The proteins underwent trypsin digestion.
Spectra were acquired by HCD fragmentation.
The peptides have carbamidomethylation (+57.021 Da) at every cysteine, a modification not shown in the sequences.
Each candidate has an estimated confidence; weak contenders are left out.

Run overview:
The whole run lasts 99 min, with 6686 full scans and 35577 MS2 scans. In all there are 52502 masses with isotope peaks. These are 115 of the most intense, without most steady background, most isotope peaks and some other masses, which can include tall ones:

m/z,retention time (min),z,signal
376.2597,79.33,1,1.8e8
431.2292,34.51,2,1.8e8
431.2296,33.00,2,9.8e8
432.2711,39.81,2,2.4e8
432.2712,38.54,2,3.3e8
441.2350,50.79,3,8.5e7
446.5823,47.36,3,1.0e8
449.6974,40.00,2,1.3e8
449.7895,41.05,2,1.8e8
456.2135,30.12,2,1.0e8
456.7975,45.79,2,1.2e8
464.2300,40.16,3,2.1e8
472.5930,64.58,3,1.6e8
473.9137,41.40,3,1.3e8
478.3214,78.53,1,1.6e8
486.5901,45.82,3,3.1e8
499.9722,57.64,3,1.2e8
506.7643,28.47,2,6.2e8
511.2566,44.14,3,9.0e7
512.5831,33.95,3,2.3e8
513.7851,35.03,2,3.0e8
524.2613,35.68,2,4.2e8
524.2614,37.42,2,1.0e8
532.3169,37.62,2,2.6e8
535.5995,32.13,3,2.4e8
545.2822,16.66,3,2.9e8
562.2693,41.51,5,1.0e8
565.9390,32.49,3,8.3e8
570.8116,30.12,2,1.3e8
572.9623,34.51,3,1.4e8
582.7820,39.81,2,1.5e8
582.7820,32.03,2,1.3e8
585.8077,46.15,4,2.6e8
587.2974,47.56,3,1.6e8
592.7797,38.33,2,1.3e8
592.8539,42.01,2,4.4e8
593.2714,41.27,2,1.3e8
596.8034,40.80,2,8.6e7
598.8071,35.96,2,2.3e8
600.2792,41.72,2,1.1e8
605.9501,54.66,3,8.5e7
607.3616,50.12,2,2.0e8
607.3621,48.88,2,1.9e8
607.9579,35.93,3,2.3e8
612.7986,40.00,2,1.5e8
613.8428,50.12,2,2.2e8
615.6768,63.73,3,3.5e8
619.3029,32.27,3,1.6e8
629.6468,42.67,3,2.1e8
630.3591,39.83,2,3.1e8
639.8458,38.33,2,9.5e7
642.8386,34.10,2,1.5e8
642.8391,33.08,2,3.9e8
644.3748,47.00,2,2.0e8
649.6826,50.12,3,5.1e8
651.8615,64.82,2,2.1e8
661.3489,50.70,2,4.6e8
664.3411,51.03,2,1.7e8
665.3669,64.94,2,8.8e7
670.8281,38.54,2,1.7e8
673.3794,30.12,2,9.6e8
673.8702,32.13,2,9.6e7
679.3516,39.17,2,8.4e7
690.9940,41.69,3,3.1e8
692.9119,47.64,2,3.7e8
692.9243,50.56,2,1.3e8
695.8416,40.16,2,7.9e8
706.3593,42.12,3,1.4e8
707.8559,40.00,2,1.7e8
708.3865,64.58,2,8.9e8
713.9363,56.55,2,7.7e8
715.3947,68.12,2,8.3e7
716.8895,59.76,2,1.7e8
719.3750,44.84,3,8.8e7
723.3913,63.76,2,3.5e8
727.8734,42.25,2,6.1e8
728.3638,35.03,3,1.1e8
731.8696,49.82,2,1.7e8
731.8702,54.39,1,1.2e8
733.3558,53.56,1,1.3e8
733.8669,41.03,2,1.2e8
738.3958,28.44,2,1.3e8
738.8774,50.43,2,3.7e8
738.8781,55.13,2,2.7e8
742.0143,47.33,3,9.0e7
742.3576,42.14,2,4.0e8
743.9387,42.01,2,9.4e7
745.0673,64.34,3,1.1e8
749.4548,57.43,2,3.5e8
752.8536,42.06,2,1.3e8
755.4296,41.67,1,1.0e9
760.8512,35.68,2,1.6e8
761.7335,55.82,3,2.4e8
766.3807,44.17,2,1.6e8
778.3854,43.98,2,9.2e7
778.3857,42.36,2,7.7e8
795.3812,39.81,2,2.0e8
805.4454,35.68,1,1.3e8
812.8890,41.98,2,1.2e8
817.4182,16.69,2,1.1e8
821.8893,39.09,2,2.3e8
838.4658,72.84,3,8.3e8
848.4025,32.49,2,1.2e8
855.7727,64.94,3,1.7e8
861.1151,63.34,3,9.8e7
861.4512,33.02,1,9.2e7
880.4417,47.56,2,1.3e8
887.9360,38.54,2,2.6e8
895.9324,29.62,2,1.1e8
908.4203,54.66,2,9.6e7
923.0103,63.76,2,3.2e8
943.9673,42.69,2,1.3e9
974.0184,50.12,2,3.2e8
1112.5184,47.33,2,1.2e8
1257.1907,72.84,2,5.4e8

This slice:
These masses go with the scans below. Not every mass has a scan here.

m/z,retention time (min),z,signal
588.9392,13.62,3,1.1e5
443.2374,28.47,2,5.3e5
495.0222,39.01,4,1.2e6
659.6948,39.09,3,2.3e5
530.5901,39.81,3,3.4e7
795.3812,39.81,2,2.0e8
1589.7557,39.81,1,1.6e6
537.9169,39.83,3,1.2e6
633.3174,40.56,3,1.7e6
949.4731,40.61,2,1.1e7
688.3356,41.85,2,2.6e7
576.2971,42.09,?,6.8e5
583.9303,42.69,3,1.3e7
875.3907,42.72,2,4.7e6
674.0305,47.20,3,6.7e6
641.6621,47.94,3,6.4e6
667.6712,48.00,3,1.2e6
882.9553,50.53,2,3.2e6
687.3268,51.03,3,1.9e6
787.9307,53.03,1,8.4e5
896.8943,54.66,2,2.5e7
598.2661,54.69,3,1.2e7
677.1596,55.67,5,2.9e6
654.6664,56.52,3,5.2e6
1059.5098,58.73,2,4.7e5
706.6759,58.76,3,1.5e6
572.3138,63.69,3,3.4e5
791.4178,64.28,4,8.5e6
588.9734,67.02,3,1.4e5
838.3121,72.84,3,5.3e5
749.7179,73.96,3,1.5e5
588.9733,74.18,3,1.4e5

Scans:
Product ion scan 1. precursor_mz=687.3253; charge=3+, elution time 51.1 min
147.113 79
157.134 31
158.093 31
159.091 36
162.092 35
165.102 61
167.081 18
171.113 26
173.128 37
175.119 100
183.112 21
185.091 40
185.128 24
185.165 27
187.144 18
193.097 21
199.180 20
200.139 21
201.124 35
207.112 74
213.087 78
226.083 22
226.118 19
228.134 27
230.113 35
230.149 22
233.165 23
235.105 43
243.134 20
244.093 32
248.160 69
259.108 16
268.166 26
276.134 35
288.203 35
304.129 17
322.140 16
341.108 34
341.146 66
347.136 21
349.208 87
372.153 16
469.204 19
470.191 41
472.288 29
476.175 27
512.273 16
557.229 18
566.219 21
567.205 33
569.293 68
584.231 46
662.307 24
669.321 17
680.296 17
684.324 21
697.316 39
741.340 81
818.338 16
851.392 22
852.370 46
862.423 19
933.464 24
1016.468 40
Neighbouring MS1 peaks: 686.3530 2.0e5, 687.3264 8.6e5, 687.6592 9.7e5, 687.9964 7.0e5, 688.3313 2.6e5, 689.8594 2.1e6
Peaks accounted for:
y1 +K	147.11
y2 +T	248.16
y3 +T	349.21
y4 +Y	512.27
y5 +G	569.29
y6 +D	684.32
y7 +G	741.34
y9 +FQ	1016.47
b2 +FS	235.11
b7	818.34
y2-H2O	230.15
y8-H2O	851.39
y8-NH3	852.37
a2	207.11
int. GYT-H2O	304.13
int. GYT	322.14
int. PDQ	341.15
int. DQQ	372.15
int. PDQQ	469.20
int. PDQQN(deam)	584.23
int. PDQQN(deam)L	697.32
Putative peptide: FSPDQQN(deam)LIFQGDGYTTK (55%); else FSPDQQ(deam)NLIFQGDGYTTK (25%); else FSPDQ(deam)QNLIFQGDGYTTK (15%)

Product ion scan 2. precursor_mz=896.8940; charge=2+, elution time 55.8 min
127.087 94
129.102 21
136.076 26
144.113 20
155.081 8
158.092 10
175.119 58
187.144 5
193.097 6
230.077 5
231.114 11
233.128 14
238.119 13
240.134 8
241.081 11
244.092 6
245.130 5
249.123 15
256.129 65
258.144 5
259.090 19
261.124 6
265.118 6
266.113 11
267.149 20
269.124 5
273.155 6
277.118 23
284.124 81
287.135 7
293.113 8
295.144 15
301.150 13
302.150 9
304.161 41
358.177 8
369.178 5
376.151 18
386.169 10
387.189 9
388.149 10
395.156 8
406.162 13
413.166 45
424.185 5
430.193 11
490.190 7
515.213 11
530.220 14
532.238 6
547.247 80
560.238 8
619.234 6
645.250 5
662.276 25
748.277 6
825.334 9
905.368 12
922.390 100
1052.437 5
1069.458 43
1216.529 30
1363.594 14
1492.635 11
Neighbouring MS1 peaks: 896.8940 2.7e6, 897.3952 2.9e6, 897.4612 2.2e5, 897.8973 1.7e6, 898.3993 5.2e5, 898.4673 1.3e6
Peaks accounted for:
y1 +R	175.12
y2 +E	304.16
y4 +NE	547.25
y5 +D	662.28
y6 +Y	825.33
y7 +P	922.39
y8 +F	1069.46
y9 +F	1216.53
y10 +F	1363.59
y11 +E	1492.64
b2 +(carb)-KE	301.15
b3 +E	430.19
y1-NH3	158.09
y2-NH3	287.14
y4-NH3	530.22
y5-NH3	645.25
y7-NH3	905.37
y8-NH3	1052.44
b2-NH3	284.12
b4-NH3	560.24
a1	144.11
a2	273.16
int. DN	230.08
int. PY-CO	233.13
int. EE-H2O	241.08
int. NE	244.09
int. FP	245.13
int. EF-CO	249.12
int. EE	259.09
int. PY	261.12
int. FF-CO	267.15
int. EF	277.12
int. FF	295.14
int. PYD	376.15
int. EEF-H2O	388.15
int. EEF	406.16
int. EFF	424.19
int. PYDN	490.19
int. PYDNE	619.23
int. PYDNEE	748.28
Y immonium	136.08
Putative peptide: (carb)-KEEFFFPYDNEER (60%); else K(carb)EEFFFPYDNEER (25%)

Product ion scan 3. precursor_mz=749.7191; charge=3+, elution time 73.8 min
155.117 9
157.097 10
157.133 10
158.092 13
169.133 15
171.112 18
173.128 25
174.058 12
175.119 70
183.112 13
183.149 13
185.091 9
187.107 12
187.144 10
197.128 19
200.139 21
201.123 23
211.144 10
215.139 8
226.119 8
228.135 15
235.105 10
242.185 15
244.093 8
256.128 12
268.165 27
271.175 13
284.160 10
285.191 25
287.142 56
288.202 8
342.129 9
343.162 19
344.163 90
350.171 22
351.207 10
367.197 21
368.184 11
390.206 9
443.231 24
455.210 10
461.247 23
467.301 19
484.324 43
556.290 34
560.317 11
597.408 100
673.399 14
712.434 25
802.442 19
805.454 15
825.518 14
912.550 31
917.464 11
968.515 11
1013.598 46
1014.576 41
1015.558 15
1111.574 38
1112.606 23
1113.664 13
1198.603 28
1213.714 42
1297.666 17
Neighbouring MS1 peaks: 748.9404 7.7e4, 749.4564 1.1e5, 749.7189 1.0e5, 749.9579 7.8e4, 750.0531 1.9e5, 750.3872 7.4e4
Peaks accounted for:
y1 +R	175.12
y4 +AGS	390.21
y5 +A	461.25
y6 +V	560.32
y7 +L	673.40
y8 +E	802.44
y9 +D	917.46
y11 +PP	1111.57
y11++	556.29
y12 +S	1198.60
y13 +V	1297.67
b1 +(ac)-M	174.06
b2 +L	287.14
b3 +G	344.16
b4 +V	443.23
y1-NH3	158.09
int. VSP	284.16
int. PDE	342.13
int. PDEL	455.21
Putative peptide: (ac)-MLGVFSSSVVSPPDELVAAGSR (99%)

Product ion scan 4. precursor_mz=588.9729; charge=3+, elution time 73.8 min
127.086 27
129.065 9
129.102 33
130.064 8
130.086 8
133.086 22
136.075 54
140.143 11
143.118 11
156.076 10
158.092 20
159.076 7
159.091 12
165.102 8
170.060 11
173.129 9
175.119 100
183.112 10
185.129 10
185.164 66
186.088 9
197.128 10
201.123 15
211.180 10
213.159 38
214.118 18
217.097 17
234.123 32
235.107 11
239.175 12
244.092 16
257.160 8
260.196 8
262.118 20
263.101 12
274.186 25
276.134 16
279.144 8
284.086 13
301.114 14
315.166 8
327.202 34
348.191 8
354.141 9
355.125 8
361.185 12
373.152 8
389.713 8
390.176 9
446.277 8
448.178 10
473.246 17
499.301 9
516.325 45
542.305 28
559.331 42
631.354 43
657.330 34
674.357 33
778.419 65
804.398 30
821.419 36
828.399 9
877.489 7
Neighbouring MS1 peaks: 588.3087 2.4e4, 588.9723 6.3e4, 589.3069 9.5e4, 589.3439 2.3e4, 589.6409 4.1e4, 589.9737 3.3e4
Peaks accounted for: no ion series assigned
Putative peptide: unassigned

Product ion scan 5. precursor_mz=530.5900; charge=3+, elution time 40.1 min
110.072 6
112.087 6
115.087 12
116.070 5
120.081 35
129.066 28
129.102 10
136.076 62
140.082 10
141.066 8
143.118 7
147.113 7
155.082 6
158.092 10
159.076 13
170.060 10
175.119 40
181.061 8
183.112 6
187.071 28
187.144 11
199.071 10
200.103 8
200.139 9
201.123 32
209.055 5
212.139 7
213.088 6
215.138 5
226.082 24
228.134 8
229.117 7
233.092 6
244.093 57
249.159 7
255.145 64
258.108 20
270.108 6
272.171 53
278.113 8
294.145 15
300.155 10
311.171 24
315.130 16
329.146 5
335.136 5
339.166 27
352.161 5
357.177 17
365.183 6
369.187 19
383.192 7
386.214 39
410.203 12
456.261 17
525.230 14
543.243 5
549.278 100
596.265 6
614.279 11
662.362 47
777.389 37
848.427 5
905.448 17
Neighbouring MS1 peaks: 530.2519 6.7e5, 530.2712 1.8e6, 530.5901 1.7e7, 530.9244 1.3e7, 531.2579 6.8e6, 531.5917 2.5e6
Peaks accounted for:
y1 +R	175.12
y2 +P	272.17
y3 +N	386.21
y4 +Y	549.28
y5 +L	662.36
y6 +D	777.39
y7 +A	848.43
y8 +G	905.45
b2 +EN	244.09
b3 +I	357.18
b5 +AD	543.24
b6 +A	614.28
y1-NH3	158.09
y2-NH3	255.15
y3-NH3	369.19
b2-H2O	226.08
b3-H2O	339.17
b4-H2O	410.20
b5-H2O	525.23
b6-H2O	596.27
int. AG	129.07
int. AD-CO	159.08
int. AD	187.07
int. AAG	200.10
int. NI-CO	200.14
int. DL-CO	201.12
int. NI	228.13
int. DL	229.12
int. ADA	258.11
int. YN	278.11
int. IAD	300.16
int. DAAG	315.13
int. ADAA	329.15
R-NH3 immonium	112.09
Y immonium	136.08
Putative peptide: ENIADAAGADLYNPR (99%)

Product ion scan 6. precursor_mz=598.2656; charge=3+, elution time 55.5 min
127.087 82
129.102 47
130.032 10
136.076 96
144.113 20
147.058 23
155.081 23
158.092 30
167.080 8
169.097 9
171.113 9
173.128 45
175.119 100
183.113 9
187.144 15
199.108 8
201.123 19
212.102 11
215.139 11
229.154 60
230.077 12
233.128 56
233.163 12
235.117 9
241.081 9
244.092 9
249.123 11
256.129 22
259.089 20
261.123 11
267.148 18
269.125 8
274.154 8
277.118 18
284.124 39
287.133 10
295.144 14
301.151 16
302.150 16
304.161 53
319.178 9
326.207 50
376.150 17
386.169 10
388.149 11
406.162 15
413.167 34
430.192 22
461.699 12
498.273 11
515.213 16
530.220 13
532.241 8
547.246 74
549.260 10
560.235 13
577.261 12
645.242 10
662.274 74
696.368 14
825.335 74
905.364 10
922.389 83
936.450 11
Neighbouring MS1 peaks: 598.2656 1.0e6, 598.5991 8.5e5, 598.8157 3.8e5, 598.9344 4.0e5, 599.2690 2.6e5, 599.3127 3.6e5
Peaks accounted for:
y1 +R	175.12
y2 +E	304.16
y4 +NE	547.25
y5 +D	662.27
y6 +Y	825.34
y7 +P	922.39
y7++	461.70
b2 +(carb)-KE	301.15
b3 +E	430.19
b4 +F	577.26
y1-NH3	158.09
y2-NH3	287.13
y4-NH3	530.22
y5-NH3	645.24
y7-NH3	905.36
b2-NH3	284.12
b4-NH3	560.24
a1	144.11
int. DN	230.08
int. PY-CO	233.13
int. NE	244.09
int. EF-CO	249.12
int. PY	261.12
int. FF-CO	267.15
int. EF	277.12
int. FF	295.14
int. PYD	376.15
int. EEF-H2O	388.15
int. EEF	406.16
Y immonium	136.08
Putative peptide: (carb)-KEEFFFPYDNEER (60%); else K(carb)EEFFFPYDNEER (30%)

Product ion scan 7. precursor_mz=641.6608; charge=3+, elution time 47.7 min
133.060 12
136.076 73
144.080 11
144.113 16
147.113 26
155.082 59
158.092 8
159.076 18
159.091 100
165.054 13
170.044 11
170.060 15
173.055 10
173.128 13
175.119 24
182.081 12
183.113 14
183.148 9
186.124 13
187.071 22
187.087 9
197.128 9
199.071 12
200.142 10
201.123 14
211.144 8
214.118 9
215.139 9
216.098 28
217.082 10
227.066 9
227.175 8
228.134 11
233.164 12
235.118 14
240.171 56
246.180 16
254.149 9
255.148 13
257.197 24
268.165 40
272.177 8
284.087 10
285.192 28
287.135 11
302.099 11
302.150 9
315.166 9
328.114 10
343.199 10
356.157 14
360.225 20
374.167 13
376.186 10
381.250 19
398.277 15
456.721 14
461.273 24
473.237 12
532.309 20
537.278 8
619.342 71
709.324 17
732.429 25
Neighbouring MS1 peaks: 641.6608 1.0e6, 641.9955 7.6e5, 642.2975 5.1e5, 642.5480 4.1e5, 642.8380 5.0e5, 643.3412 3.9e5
Peaks accounted for:
y1 +K	147.11
y2 +V	246.18
y3 +N	360.23
y4 +T	461.27
y5 +A	532.31
y6 +S	619.34
y7 +I	732.43
b2 +K(carb)I	285.19
b3 +L	398.28
y3-NH3	343.20
b2-NH3	268.17
b3-NH3	381.25
a1	144.11
a2	257.20
int. EDG-H2O	284.09
int. ATN	287.14
int. EDG	302.10
int. TNV	315.17
int. SATN	374.17
int. LFD	376.19
Putative peptide: K(carb)ILFDTEDGEISATNVK (80%); else (carb)-KILFDTEDGEISATNVK (10%)

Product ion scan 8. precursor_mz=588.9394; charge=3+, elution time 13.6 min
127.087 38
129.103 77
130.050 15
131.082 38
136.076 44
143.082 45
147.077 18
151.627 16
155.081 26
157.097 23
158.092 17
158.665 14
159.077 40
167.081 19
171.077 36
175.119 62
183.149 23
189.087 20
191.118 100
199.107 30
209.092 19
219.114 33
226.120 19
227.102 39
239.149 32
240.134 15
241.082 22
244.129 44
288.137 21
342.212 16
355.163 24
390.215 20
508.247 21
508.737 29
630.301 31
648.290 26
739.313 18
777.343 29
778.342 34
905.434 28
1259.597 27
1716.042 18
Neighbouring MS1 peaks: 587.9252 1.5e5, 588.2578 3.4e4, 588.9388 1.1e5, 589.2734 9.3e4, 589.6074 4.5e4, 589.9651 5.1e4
Peaks accounted for:
y1 +R	175.12
y3 +SQ	390.22
y5 +EE	648.29
y6 +E	777.34
y7 +K	905.43
y10 +PEQ	1259.60
y10++	630.30
b2 +FA	219.11
y1-NH3	158.09
y8-H2O++	508.25
y8-NH3++	508.74
b3-H2O	288.14
a2	191.12
int. PEQ	355.16
Putative peptide: FASAEPEQKEEESQR (99%)

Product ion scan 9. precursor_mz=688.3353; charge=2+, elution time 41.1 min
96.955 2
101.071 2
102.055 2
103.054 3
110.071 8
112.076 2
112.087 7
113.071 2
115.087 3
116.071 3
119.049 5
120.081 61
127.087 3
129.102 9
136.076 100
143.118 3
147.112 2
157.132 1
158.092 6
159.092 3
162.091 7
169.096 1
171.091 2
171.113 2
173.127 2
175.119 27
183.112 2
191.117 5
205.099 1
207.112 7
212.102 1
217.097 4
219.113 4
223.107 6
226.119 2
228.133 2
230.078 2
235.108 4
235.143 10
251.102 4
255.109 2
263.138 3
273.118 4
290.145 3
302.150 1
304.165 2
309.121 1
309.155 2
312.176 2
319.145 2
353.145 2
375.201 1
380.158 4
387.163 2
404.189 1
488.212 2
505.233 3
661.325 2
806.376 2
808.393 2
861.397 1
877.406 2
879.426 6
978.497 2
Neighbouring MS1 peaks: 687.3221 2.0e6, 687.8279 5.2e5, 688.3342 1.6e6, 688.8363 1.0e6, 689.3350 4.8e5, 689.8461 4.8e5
Peaks accounted for:
y1 +R	175.12
y2 +D	290.15
y3 +N	404.19
y4 +T	505.23
y5 +K(fo)	661.33
y6 +F	808.39
y7 +A	879.43
y8 +V	978.50
b2 +FS	235.11
y1-NH3	158.09
y2-NH3	273.12
y3-NH3	387.16
y4-NH3	488.21
b2-H2O	217.10
b3-H2O	380.16
a2	207.11
int. VA-CO	143.12
int. VA	171.11
int. AF-CO	191.12
int. AF	219.11
int. SY-CO	223.11
int. ND	230.08
int. YV-CO	235.14
int. SY	251.10
int. YV	263.14
int. FK(fo)	304.17
int. AFK(fo)	375.20
R-NH3 immonium	112.09
F immonium	120.08
Y immonium	136.08
Putative peptide: FSYVAFK(fo)TNDR (90%)

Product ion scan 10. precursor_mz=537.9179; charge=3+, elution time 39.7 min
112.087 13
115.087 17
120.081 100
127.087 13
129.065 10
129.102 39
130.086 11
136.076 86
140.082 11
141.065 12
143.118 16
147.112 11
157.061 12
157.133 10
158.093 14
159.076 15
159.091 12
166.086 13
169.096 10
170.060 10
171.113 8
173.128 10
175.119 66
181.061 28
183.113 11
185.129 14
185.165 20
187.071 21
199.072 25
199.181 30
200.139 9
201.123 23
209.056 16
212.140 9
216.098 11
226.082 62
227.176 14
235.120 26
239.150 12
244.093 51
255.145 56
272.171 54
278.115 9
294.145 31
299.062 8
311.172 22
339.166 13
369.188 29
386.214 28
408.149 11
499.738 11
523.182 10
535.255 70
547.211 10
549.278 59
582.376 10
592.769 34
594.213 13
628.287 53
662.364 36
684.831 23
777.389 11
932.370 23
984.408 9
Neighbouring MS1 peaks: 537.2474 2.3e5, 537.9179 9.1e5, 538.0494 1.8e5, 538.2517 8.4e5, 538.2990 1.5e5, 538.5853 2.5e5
Peaks accounted for: no ion series assigned
Putative peptide: no peptide assigned

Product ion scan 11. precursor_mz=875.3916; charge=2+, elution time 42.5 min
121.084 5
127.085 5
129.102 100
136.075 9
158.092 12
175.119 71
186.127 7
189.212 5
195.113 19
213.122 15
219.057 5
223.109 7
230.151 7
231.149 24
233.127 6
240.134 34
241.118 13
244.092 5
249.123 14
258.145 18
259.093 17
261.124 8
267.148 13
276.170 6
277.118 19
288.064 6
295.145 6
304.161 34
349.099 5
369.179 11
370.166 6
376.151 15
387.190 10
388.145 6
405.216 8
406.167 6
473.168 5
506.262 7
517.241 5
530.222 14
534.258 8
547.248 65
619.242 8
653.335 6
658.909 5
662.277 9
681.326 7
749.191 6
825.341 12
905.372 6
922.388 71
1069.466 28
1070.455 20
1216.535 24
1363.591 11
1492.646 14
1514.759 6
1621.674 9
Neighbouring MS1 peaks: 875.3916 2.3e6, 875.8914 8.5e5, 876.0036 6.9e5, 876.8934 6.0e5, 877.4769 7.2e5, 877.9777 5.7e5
Peaks accounted for:
y1 +R	175.12
y2 +E	304.16
y4 +NE	547.25
y5 +D	662.28
y6 +Y	825.34
y7 +P	922.39
y8 +F	1069.47
y9 +F	1216.54
y10 +F	1363.59
y11 +E	1492.65
y12 +E	1621.67
b2 +KE	258.15
b3 +E	387.19
b4 +F	534.26
b5 +F	681.33
y1-NH3	158.09
y4-NH3	530.22
y7-NH3	905.37
b2-H2O	240.13
b2-NH3	241.12
b3-H2O	369.18
b3-NH3	370.17
a2	230.15
a4	506.26
a5	653.34
int. PY-CO	233.13
int. NE	244.09
int. EF-CO	249.12
int. EE	259.09
int. PY	261.12
int. FF-CO	267.15
int. EF	277.12
int. FF	295.15
int. PYD	376.15
Y immonium	136.08
Putative peptide: KEEFFFPYDNEER (99%)

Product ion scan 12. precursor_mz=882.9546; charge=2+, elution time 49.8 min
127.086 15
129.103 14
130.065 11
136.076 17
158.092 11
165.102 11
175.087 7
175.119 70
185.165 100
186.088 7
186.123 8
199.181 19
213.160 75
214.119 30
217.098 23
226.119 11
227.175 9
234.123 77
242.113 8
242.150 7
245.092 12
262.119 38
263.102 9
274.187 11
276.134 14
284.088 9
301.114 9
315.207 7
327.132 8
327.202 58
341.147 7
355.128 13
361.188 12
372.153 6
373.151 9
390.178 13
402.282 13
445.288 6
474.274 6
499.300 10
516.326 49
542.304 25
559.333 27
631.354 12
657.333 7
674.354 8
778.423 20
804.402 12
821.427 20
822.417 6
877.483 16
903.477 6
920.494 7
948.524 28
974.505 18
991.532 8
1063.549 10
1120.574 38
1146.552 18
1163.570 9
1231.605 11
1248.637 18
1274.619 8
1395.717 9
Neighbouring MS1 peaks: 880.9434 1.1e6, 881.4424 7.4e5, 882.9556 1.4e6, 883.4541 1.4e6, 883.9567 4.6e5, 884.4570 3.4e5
Peaks accounted for: no ion series assigned
Putative peptide: not identified

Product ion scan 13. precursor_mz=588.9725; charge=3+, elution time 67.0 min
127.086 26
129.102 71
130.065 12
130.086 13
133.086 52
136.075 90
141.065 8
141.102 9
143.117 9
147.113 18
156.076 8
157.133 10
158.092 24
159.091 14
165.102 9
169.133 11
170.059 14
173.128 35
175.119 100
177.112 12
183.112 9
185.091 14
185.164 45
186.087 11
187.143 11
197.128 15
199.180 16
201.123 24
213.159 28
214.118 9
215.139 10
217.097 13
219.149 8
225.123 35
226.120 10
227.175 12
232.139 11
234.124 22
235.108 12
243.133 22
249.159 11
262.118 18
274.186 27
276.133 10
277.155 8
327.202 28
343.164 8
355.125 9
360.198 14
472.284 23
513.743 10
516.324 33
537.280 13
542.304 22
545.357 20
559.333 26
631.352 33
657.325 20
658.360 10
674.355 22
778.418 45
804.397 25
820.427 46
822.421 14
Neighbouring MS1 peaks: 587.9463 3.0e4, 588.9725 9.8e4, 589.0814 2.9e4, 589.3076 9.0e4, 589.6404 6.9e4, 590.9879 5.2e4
Peaks accounted for:
y1 +R	175.12
y2 +V	274.19
y4 +NK(carb)	559.33
y5 +D	674.36
b2 +IV	213.16
b3 +N	327.20
y1-NH3	158.09
y4-NH3	542.30
y5-NH3	657.33
y6-NH3	804.40
a2	185.16
Putative peptide: IVNFQGDAVFDNK(carb)VR (35%)

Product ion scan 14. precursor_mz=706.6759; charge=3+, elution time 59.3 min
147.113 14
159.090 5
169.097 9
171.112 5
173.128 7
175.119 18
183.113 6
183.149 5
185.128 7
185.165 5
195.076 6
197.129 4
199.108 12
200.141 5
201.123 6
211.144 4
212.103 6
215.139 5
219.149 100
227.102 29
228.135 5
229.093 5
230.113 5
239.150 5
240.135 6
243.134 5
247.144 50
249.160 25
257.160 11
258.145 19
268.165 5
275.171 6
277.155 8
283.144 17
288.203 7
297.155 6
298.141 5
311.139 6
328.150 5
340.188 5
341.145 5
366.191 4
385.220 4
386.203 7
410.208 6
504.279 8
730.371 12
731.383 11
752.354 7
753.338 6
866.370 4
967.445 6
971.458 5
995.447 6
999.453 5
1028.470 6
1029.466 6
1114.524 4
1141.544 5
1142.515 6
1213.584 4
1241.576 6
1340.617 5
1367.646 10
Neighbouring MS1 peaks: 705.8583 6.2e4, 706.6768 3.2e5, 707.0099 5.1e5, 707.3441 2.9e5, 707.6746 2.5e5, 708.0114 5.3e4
Peaks accounted for:
y1 +K	147.11
y2 +Q	275.17
y4 +TQ	504.28
y6 +PE	730.37
y8 +E(na)F	1028.47
y9 +I	1141.54
y11 +PE	1367.65
b2 +VF	247.14
b3 +Y	410.21
b11	1241.58
y2-H2O	257.16
y2-NH3	258.15
y3-H2O	385.22
y3-NH3	386.20
a2	219.15
a11	1213.58
int. LG	171.11
int. PE-CO	199.11
int. NP	212.10
int. EI-CO	215.14
int. PE	227.10
int. LGG	228.14
int. GGN	229.09
int. TQ	230.11
int. EI	243.13
int. YL-CO	249.16
int. YL	277.16
int. FY-CO	283.14
int. FY	311.14
int. PET	328.15
int. PEI	340.19
int. NPE	341.15
y8 isotope	1029.47
Putative peptide: VFYLGGNPEIEFPETQQK plus a sodium ion in place of a proton (+21.982 Da), site not determined (90%)

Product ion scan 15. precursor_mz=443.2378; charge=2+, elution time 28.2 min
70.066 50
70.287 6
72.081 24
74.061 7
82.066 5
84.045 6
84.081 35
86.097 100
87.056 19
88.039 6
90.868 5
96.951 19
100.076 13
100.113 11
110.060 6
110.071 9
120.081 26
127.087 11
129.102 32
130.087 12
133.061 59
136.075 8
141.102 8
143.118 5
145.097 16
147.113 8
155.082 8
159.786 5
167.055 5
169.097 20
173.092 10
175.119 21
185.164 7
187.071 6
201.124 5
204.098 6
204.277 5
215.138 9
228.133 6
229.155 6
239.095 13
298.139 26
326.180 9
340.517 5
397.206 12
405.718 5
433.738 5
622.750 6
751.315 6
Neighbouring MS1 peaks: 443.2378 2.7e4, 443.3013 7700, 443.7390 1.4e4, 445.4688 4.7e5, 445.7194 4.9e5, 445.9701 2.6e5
Peaks accounted for: no ion series assigned
Putative peptide: none found

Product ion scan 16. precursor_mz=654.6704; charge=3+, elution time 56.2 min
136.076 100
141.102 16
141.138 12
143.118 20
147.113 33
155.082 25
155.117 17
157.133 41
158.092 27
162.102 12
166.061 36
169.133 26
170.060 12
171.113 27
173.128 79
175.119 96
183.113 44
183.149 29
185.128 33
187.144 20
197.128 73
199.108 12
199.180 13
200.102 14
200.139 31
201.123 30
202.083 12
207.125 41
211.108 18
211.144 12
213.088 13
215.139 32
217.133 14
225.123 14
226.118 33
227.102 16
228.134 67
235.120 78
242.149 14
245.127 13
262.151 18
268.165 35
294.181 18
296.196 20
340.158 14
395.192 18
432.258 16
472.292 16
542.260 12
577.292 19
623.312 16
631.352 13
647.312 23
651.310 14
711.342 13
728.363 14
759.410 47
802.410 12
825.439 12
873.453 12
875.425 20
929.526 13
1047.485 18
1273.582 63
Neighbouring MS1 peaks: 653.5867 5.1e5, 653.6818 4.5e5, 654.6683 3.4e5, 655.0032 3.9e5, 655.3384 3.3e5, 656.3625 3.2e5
Peaks accounted for:
y1 +R	175.12
y5	623.31
y9	1047.49
y11 +PE	1273.58
b2 +LN	228.13
y1-NH3	158.09
b2-NH3	211.11
a2	200.14
Y immonium	136.08
Putative peptide: LNLLPHPEGGFYAETFR as its M+1 isotope (70%)

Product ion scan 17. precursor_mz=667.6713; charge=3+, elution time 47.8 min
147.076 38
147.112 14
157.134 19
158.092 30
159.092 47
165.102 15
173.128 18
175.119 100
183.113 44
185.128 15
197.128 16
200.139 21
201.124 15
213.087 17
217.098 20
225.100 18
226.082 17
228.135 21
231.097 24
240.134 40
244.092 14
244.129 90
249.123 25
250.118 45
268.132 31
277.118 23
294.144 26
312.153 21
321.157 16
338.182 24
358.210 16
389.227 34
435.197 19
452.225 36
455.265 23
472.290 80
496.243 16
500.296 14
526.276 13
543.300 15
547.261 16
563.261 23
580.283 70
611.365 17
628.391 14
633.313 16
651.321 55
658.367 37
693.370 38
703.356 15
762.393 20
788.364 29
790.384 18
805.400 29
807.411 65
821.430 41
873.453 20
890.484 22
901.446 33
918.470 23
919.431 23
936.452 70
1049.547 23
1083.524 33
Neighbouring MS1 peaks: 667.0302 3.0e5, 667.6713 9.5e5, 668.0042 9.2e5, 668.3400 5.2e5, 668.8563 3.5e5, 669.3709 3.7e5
Peaks accounted for:
y1 +R	175.12
y2 +Y	338.18
y3 +N	452.23
y4 +Q	580.28
y5 +L	693.37
y6 +N	807.41
y7 +E	936.45
y8 +F	1083.52
b4	547.26
b6 +SK(carb)	805.40
b7 +I	918.47
y1-NH3	158.09
y2-NH3	321.16
y3-NH3	435.20
y4-NH3	563.26
y6-NH3	790.38
y7-NH3	919.43
b6-NH3	788.36
b7-NH3	901.45
a7	890.48
int. QRSK(carb)	543.30
Putative peptide: FDQRSK(carb)IFENLQNYR (90%)

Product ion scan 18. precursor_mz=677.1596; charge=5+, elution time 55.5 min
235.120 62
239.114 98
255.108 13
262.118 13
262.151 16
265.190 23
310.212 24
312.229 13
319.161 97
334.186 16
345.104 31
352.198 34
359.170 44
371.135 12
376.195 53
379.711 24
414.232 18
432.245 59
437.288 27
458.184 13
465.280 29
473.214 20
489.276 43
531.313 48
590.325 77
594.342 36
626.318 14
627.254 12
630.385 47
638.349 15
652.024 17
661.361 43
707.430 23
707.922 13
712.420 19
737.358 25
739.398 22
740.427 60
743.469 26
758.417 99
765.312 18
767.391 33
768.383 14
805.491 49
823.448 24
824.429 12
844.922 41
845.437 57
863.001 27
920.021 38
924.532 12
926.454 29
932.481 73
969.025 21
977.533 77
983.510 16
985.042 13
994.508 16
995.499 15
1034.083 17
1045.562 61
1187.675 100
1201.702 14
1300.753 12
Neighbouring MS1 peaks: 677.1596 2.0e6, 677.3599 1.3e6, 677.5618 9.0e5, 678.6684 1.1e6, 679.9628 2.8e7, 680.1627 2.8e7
Peaks accounted for: no ion series assigned
Putative peptide: no confident match

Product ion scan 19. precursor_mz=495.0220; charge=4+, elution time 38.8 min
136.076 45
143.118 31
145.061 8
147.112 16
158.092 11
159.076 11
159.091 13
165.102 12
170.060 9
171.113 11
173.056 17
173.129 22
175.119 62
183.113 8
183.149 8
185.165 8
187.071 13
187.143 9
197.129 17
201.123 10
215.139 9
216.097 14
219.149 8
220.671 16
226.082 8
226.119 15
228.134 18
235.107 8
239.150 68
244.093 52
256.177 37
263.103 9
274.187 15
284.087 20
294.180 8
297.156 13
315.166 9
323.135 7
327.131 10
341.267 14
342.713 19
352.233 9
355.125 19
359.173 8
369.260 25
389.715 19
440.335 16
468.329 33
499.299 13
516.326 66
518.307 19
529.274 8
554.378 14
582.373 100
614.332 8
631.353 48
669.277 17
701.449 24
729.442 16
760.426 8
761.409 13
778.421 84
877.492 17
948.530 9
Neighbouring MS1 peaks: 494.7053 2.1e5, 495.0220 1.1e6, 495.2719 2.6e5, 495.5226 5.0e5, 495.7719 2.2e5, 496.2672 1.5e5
Peaks accounted for:
y1 +R	175.12
y2 +V	274.19
y4 +NK	516.33
y5 +D	631.35
y6 +F	778.42
y6++	389.72
y7 +V	877.49
y8 +A	948.53
b2 +VR	256.18
b3 +I	369.26
b4 +V	468.33
b5 +N	582.37
b6 +F	729.44
y1-NH3	158.09
y4-NH3	499.30
y5-NH3	614.33
b2-NH3	239.15
b3-NH3	352.23
a3	341.27
a4	440.34
a5	554.38
a6	701.45
int. AV-CO	143.12
int. GD-CO	145.06
int. DA-CO	159.08
int. AV	171.11
int. GD	173.06
int. DA	187.07
int. FD-CO	235.11
int. GDA	244.09
int. FD	263.10
Putative peptide: VRIVNFQGDAVFDNKVR (99%)

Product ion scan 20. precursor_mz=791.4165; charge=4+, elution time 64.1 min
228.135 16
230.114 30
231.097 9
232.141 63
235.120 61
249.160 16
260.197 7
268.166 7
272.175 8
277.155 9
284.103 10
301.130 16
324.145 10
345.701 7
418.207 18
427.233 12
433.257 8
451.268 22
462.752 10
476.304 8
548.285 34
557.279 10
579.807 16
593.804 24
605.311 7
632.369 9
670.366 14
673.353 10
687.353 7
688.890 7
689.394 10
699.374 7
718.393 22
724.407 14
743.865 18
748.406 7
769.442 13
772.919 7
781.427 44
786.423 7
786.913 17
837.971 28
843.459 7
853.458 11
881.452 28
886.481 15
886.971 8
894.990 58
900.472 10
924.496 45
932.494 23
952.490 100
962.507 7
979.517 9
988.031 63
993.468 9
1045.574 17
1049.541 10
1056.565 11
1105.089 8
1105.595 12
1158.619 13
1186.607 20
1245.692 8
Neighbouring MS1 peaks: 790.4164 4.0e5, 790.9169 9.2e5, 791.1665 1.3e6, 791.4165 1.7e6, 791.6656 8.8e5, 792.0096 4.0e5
Peaks accounted for:
y2 +GR	232.14
y4 +GE	418.21
y12++	688.89
y13++ +A	724.41
y14++ +N	781.43
y15++ +I	837.97
y16++ +N	894.99
y17++ +W	988.03
y18++ +H	1056.57
y19++ +P	1105.09
b2 +LY	277.16
b3 +R	433.26
b4 +N(deam)	548.29
b5 +G	605.31
b6 +I	718.39
b7 +Y	881.45
b8 +A	952.49
b9 +P	1049.54
b10 +H	1186.61
b10++	593.80
b12++ +WN	743.87
y5-NH3	557.28
y6-NH3	670.37
y7-NH3	769.44
y8-NH3	932.49
y9-NH3	1045.57
y11-NH3	1245.69
y14-NH3++	772.92
y16-NH3++	886.48
y17-NH3++	979.52
a2	249.16
a7	853.46
a8	924.50
precursor-H2O++++	786.42
int. NI	228.14
int. PH	235.12
int. WN	301.13
int. HW	324.15
y12++ isotope	689.39
y19++ isotope	1105.60
Putative peptide: LYRN(deam)GIYAPHWNINANSLLYVIRGEGR as its M+2 isotope (90%)

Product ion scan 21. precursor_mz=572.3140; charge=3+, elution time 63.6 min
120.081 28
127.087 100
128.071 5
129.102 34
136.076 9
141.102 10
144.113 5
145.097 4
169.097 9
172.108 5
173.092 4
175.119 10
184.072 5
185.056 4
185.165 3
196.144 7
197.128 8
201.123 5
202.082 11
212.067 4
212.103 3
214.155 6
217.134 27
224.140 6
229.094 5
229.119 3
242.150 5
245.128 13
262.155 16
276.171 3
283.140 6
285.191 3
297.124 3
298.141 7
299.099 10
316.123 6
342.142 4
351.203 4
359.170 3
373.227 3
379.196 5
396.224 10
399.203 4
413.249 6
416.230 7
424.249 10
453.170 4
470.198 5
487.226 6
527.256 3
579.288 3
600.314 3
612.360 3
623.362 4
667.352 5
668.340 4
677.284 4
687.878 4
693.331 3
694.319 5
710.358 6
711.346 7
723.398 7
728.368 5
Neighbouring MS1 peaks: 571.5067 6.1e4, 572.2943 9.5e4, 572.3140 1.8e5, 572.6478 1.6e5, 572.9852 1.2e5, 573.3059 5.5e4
Peaks accounted for:
y1 +R	175.12
y7++	424.25
y11++	623.36
y12++ +E	687.88
y13++ +A	723.40
b2 +AT	173.09
y5-NH3	612.36
a2	145.10
a3	242.15
F immonium	120.08
Putative peptide: ATPAEVLAN(deam)AFGLRQR (70%)

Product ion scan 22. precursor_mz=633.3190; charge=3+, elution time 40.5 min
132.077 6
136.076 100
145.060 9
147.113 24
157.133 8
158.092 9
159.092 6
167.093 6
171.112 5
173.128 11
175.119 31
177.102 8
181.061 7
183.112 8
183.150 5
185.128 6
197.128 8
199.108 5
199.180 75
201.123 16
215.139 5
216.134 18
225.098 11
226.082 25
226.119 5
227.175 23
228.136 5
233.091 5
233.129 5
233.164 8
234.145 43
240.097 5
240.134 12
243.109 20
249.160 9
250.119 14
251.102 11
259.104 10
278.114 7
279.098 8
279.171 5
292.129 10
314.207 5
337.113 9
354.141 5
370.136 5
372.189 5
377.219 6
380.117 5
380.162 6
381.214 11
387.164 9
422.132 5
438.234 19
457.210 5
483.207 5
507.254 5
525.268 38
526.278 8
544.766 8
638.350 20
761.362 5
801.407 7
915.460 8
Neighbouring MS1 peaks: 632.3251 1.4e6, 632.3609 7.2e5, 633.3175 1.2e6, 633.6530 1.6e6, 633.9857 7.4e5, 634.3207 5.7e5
Peaks accounted for:
y1 +K	147.11
y2 +S	234.15
y3 +F	381.21
y4 +G	438.23
y5 +S	525.27
y6 +L	638.35
y7 +Y	801.41
y8 +N	915.46
b2 +LL	227.18
b3 +S	314.21
y2-H2O	216.13
y5-H2O	507.25
a2	199.18
int. SG	145.06
int. LS-CO	173.13
int. LS-H2O	183.11
int. LS	201.12
int. NQ	243.11
int. NY-CO	250.12
int. SGN	259.10
int. NY	278.11
int. SGF	292.13
int. LSGN	372.19
int. SGNQ	387.16
Y immonium	136.08
Putative peptide: LLSGNQNQQNYLSGFSK (99%)

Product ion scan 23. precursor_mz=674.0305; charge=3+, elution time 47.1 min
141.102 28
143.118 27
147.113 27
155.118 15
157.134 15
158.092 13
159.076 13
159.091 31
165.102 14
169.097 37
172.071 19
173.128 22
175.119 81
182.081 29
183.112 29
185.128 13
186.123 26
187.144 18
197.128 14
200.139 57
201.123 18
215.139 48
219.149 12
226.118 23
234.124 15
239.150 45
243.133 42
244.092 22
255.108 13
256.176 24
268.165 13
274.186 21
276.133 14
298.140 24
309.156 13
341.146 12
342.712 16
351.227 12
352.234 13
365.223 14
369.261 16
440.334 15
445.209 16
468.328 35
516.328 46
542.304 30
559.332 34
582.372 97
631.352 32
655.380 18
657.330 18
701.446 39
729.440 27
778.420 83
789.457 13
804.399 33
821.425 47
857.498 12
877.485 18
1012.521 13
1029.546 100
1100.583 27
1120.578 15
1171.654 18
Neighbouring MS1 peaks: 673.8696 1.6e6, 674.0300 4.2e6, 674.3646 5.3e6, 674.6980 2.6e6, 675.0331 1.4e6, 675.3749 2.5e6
Compared with scan 19, this peptide measures about 43.01 Da heavier. Recurring here: scan 19's b2, b3, b4, b5, b6, y1 and y2. Shifted by that mass: that scan's y4 to 559.33, y6 to 821.43.
Peaks accounted for:
y1 +R	175.12
y2 +V	274.19
y4 +NK(carb)	559.33
y6 +FD	821.43
b2 +VR	256.18
b3 +I	369.26
b4 +V	468.33
b5 +N	582.37
b6 +F	729.44
b6++	365.22
b7 +Q	857.50
b9 +GD	1029.55
b10 +A	1100.58
y1-NH3	158.09
y4-NH3	542.30
y5-NH3	657.33
y6-NH3	804.40
b2-NH3	239.15
b3-NH3	352.23
b9-NH3	1012.52
a4	440.33
a6	701.45
int. GDA	244.09
int. FQ	276.13
Putative peptide: VRIVNFQGDAVFDNK(carb)VR (85%)

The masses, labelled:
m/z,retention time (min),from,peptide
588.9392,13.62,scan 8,FASAEPEQKEEESQR
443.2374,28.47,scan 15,not assigned
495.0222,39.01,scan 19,VRIVNFQGDAVFDNKVR
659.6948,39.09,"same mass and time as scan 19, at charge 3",VRIVNFQGDAVFDNKVR
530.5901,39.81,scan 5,ENIADAAGADLYNPR
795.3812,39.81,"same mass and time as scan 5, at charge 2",ENIADAAGADLYNPR
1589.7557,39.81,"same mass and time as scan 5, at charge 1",ENIADAAGADLYNPR
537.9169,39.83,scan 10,not assigned
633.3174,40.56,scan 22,LLSGNQNQQNYLSGFSK
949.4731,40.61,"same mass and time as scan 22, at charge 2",LLSGNQNQQNYLSGFSK
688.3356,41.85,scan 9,FSYVAFK(fo)TNDR
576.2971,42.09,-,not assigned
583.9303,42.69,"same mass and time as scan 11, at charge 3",KEEFFFPYDNEER
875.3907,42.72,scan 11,KEEFFFPYDNEER
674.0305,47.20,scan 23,VRIVNFQGDAVFDNK(carb)VR
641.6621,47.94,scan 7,K(carb)ILFDTEDGEISATNVK (site uncertain)
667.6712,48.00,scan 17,FDQRSK(carb)IFENLQNYR
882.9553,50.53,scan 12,not assigned
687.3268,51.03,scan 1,FSPDQQN(deam)LIFQGDGYTTK (site uncertain)
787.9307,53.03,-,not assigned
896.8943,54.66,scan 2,(carb)-KEEFFFPYDNEER (site uncertain)
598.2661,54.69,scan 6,(carb)-KEEFFFPYDNEER (site uncertain)
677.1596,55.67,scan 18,not assigned
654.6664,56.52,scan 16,LNLLPHPEGGFYAETFR as its M+1 isotope (uncertain)
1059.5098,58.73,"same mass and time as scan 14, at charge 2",VFYLGGNPEIEFPETQQK + a sodium ion in place of a proton (+21.982 Da) (site open)
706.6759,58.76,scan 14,VFYLGGNPEIEFPETQQK with a sodium ion in place of a proton (+21.982 Da) (unlocalised)
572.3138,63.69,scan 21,ATPAEVLAN(deam)AFGLRQR (uncertain)
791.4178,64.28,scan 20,LYRN(deam)GIYAPHWNINANSLLYVIRGEGR as its M+2 isotope
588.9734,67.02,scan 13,IVNFQGDAVFDNK(carb)VR (only a guess)
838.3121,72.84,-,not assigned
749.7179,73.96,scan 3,(ac)-MLGVFSSSVVSPPDELVAAGSR
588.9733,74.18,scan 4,not assigned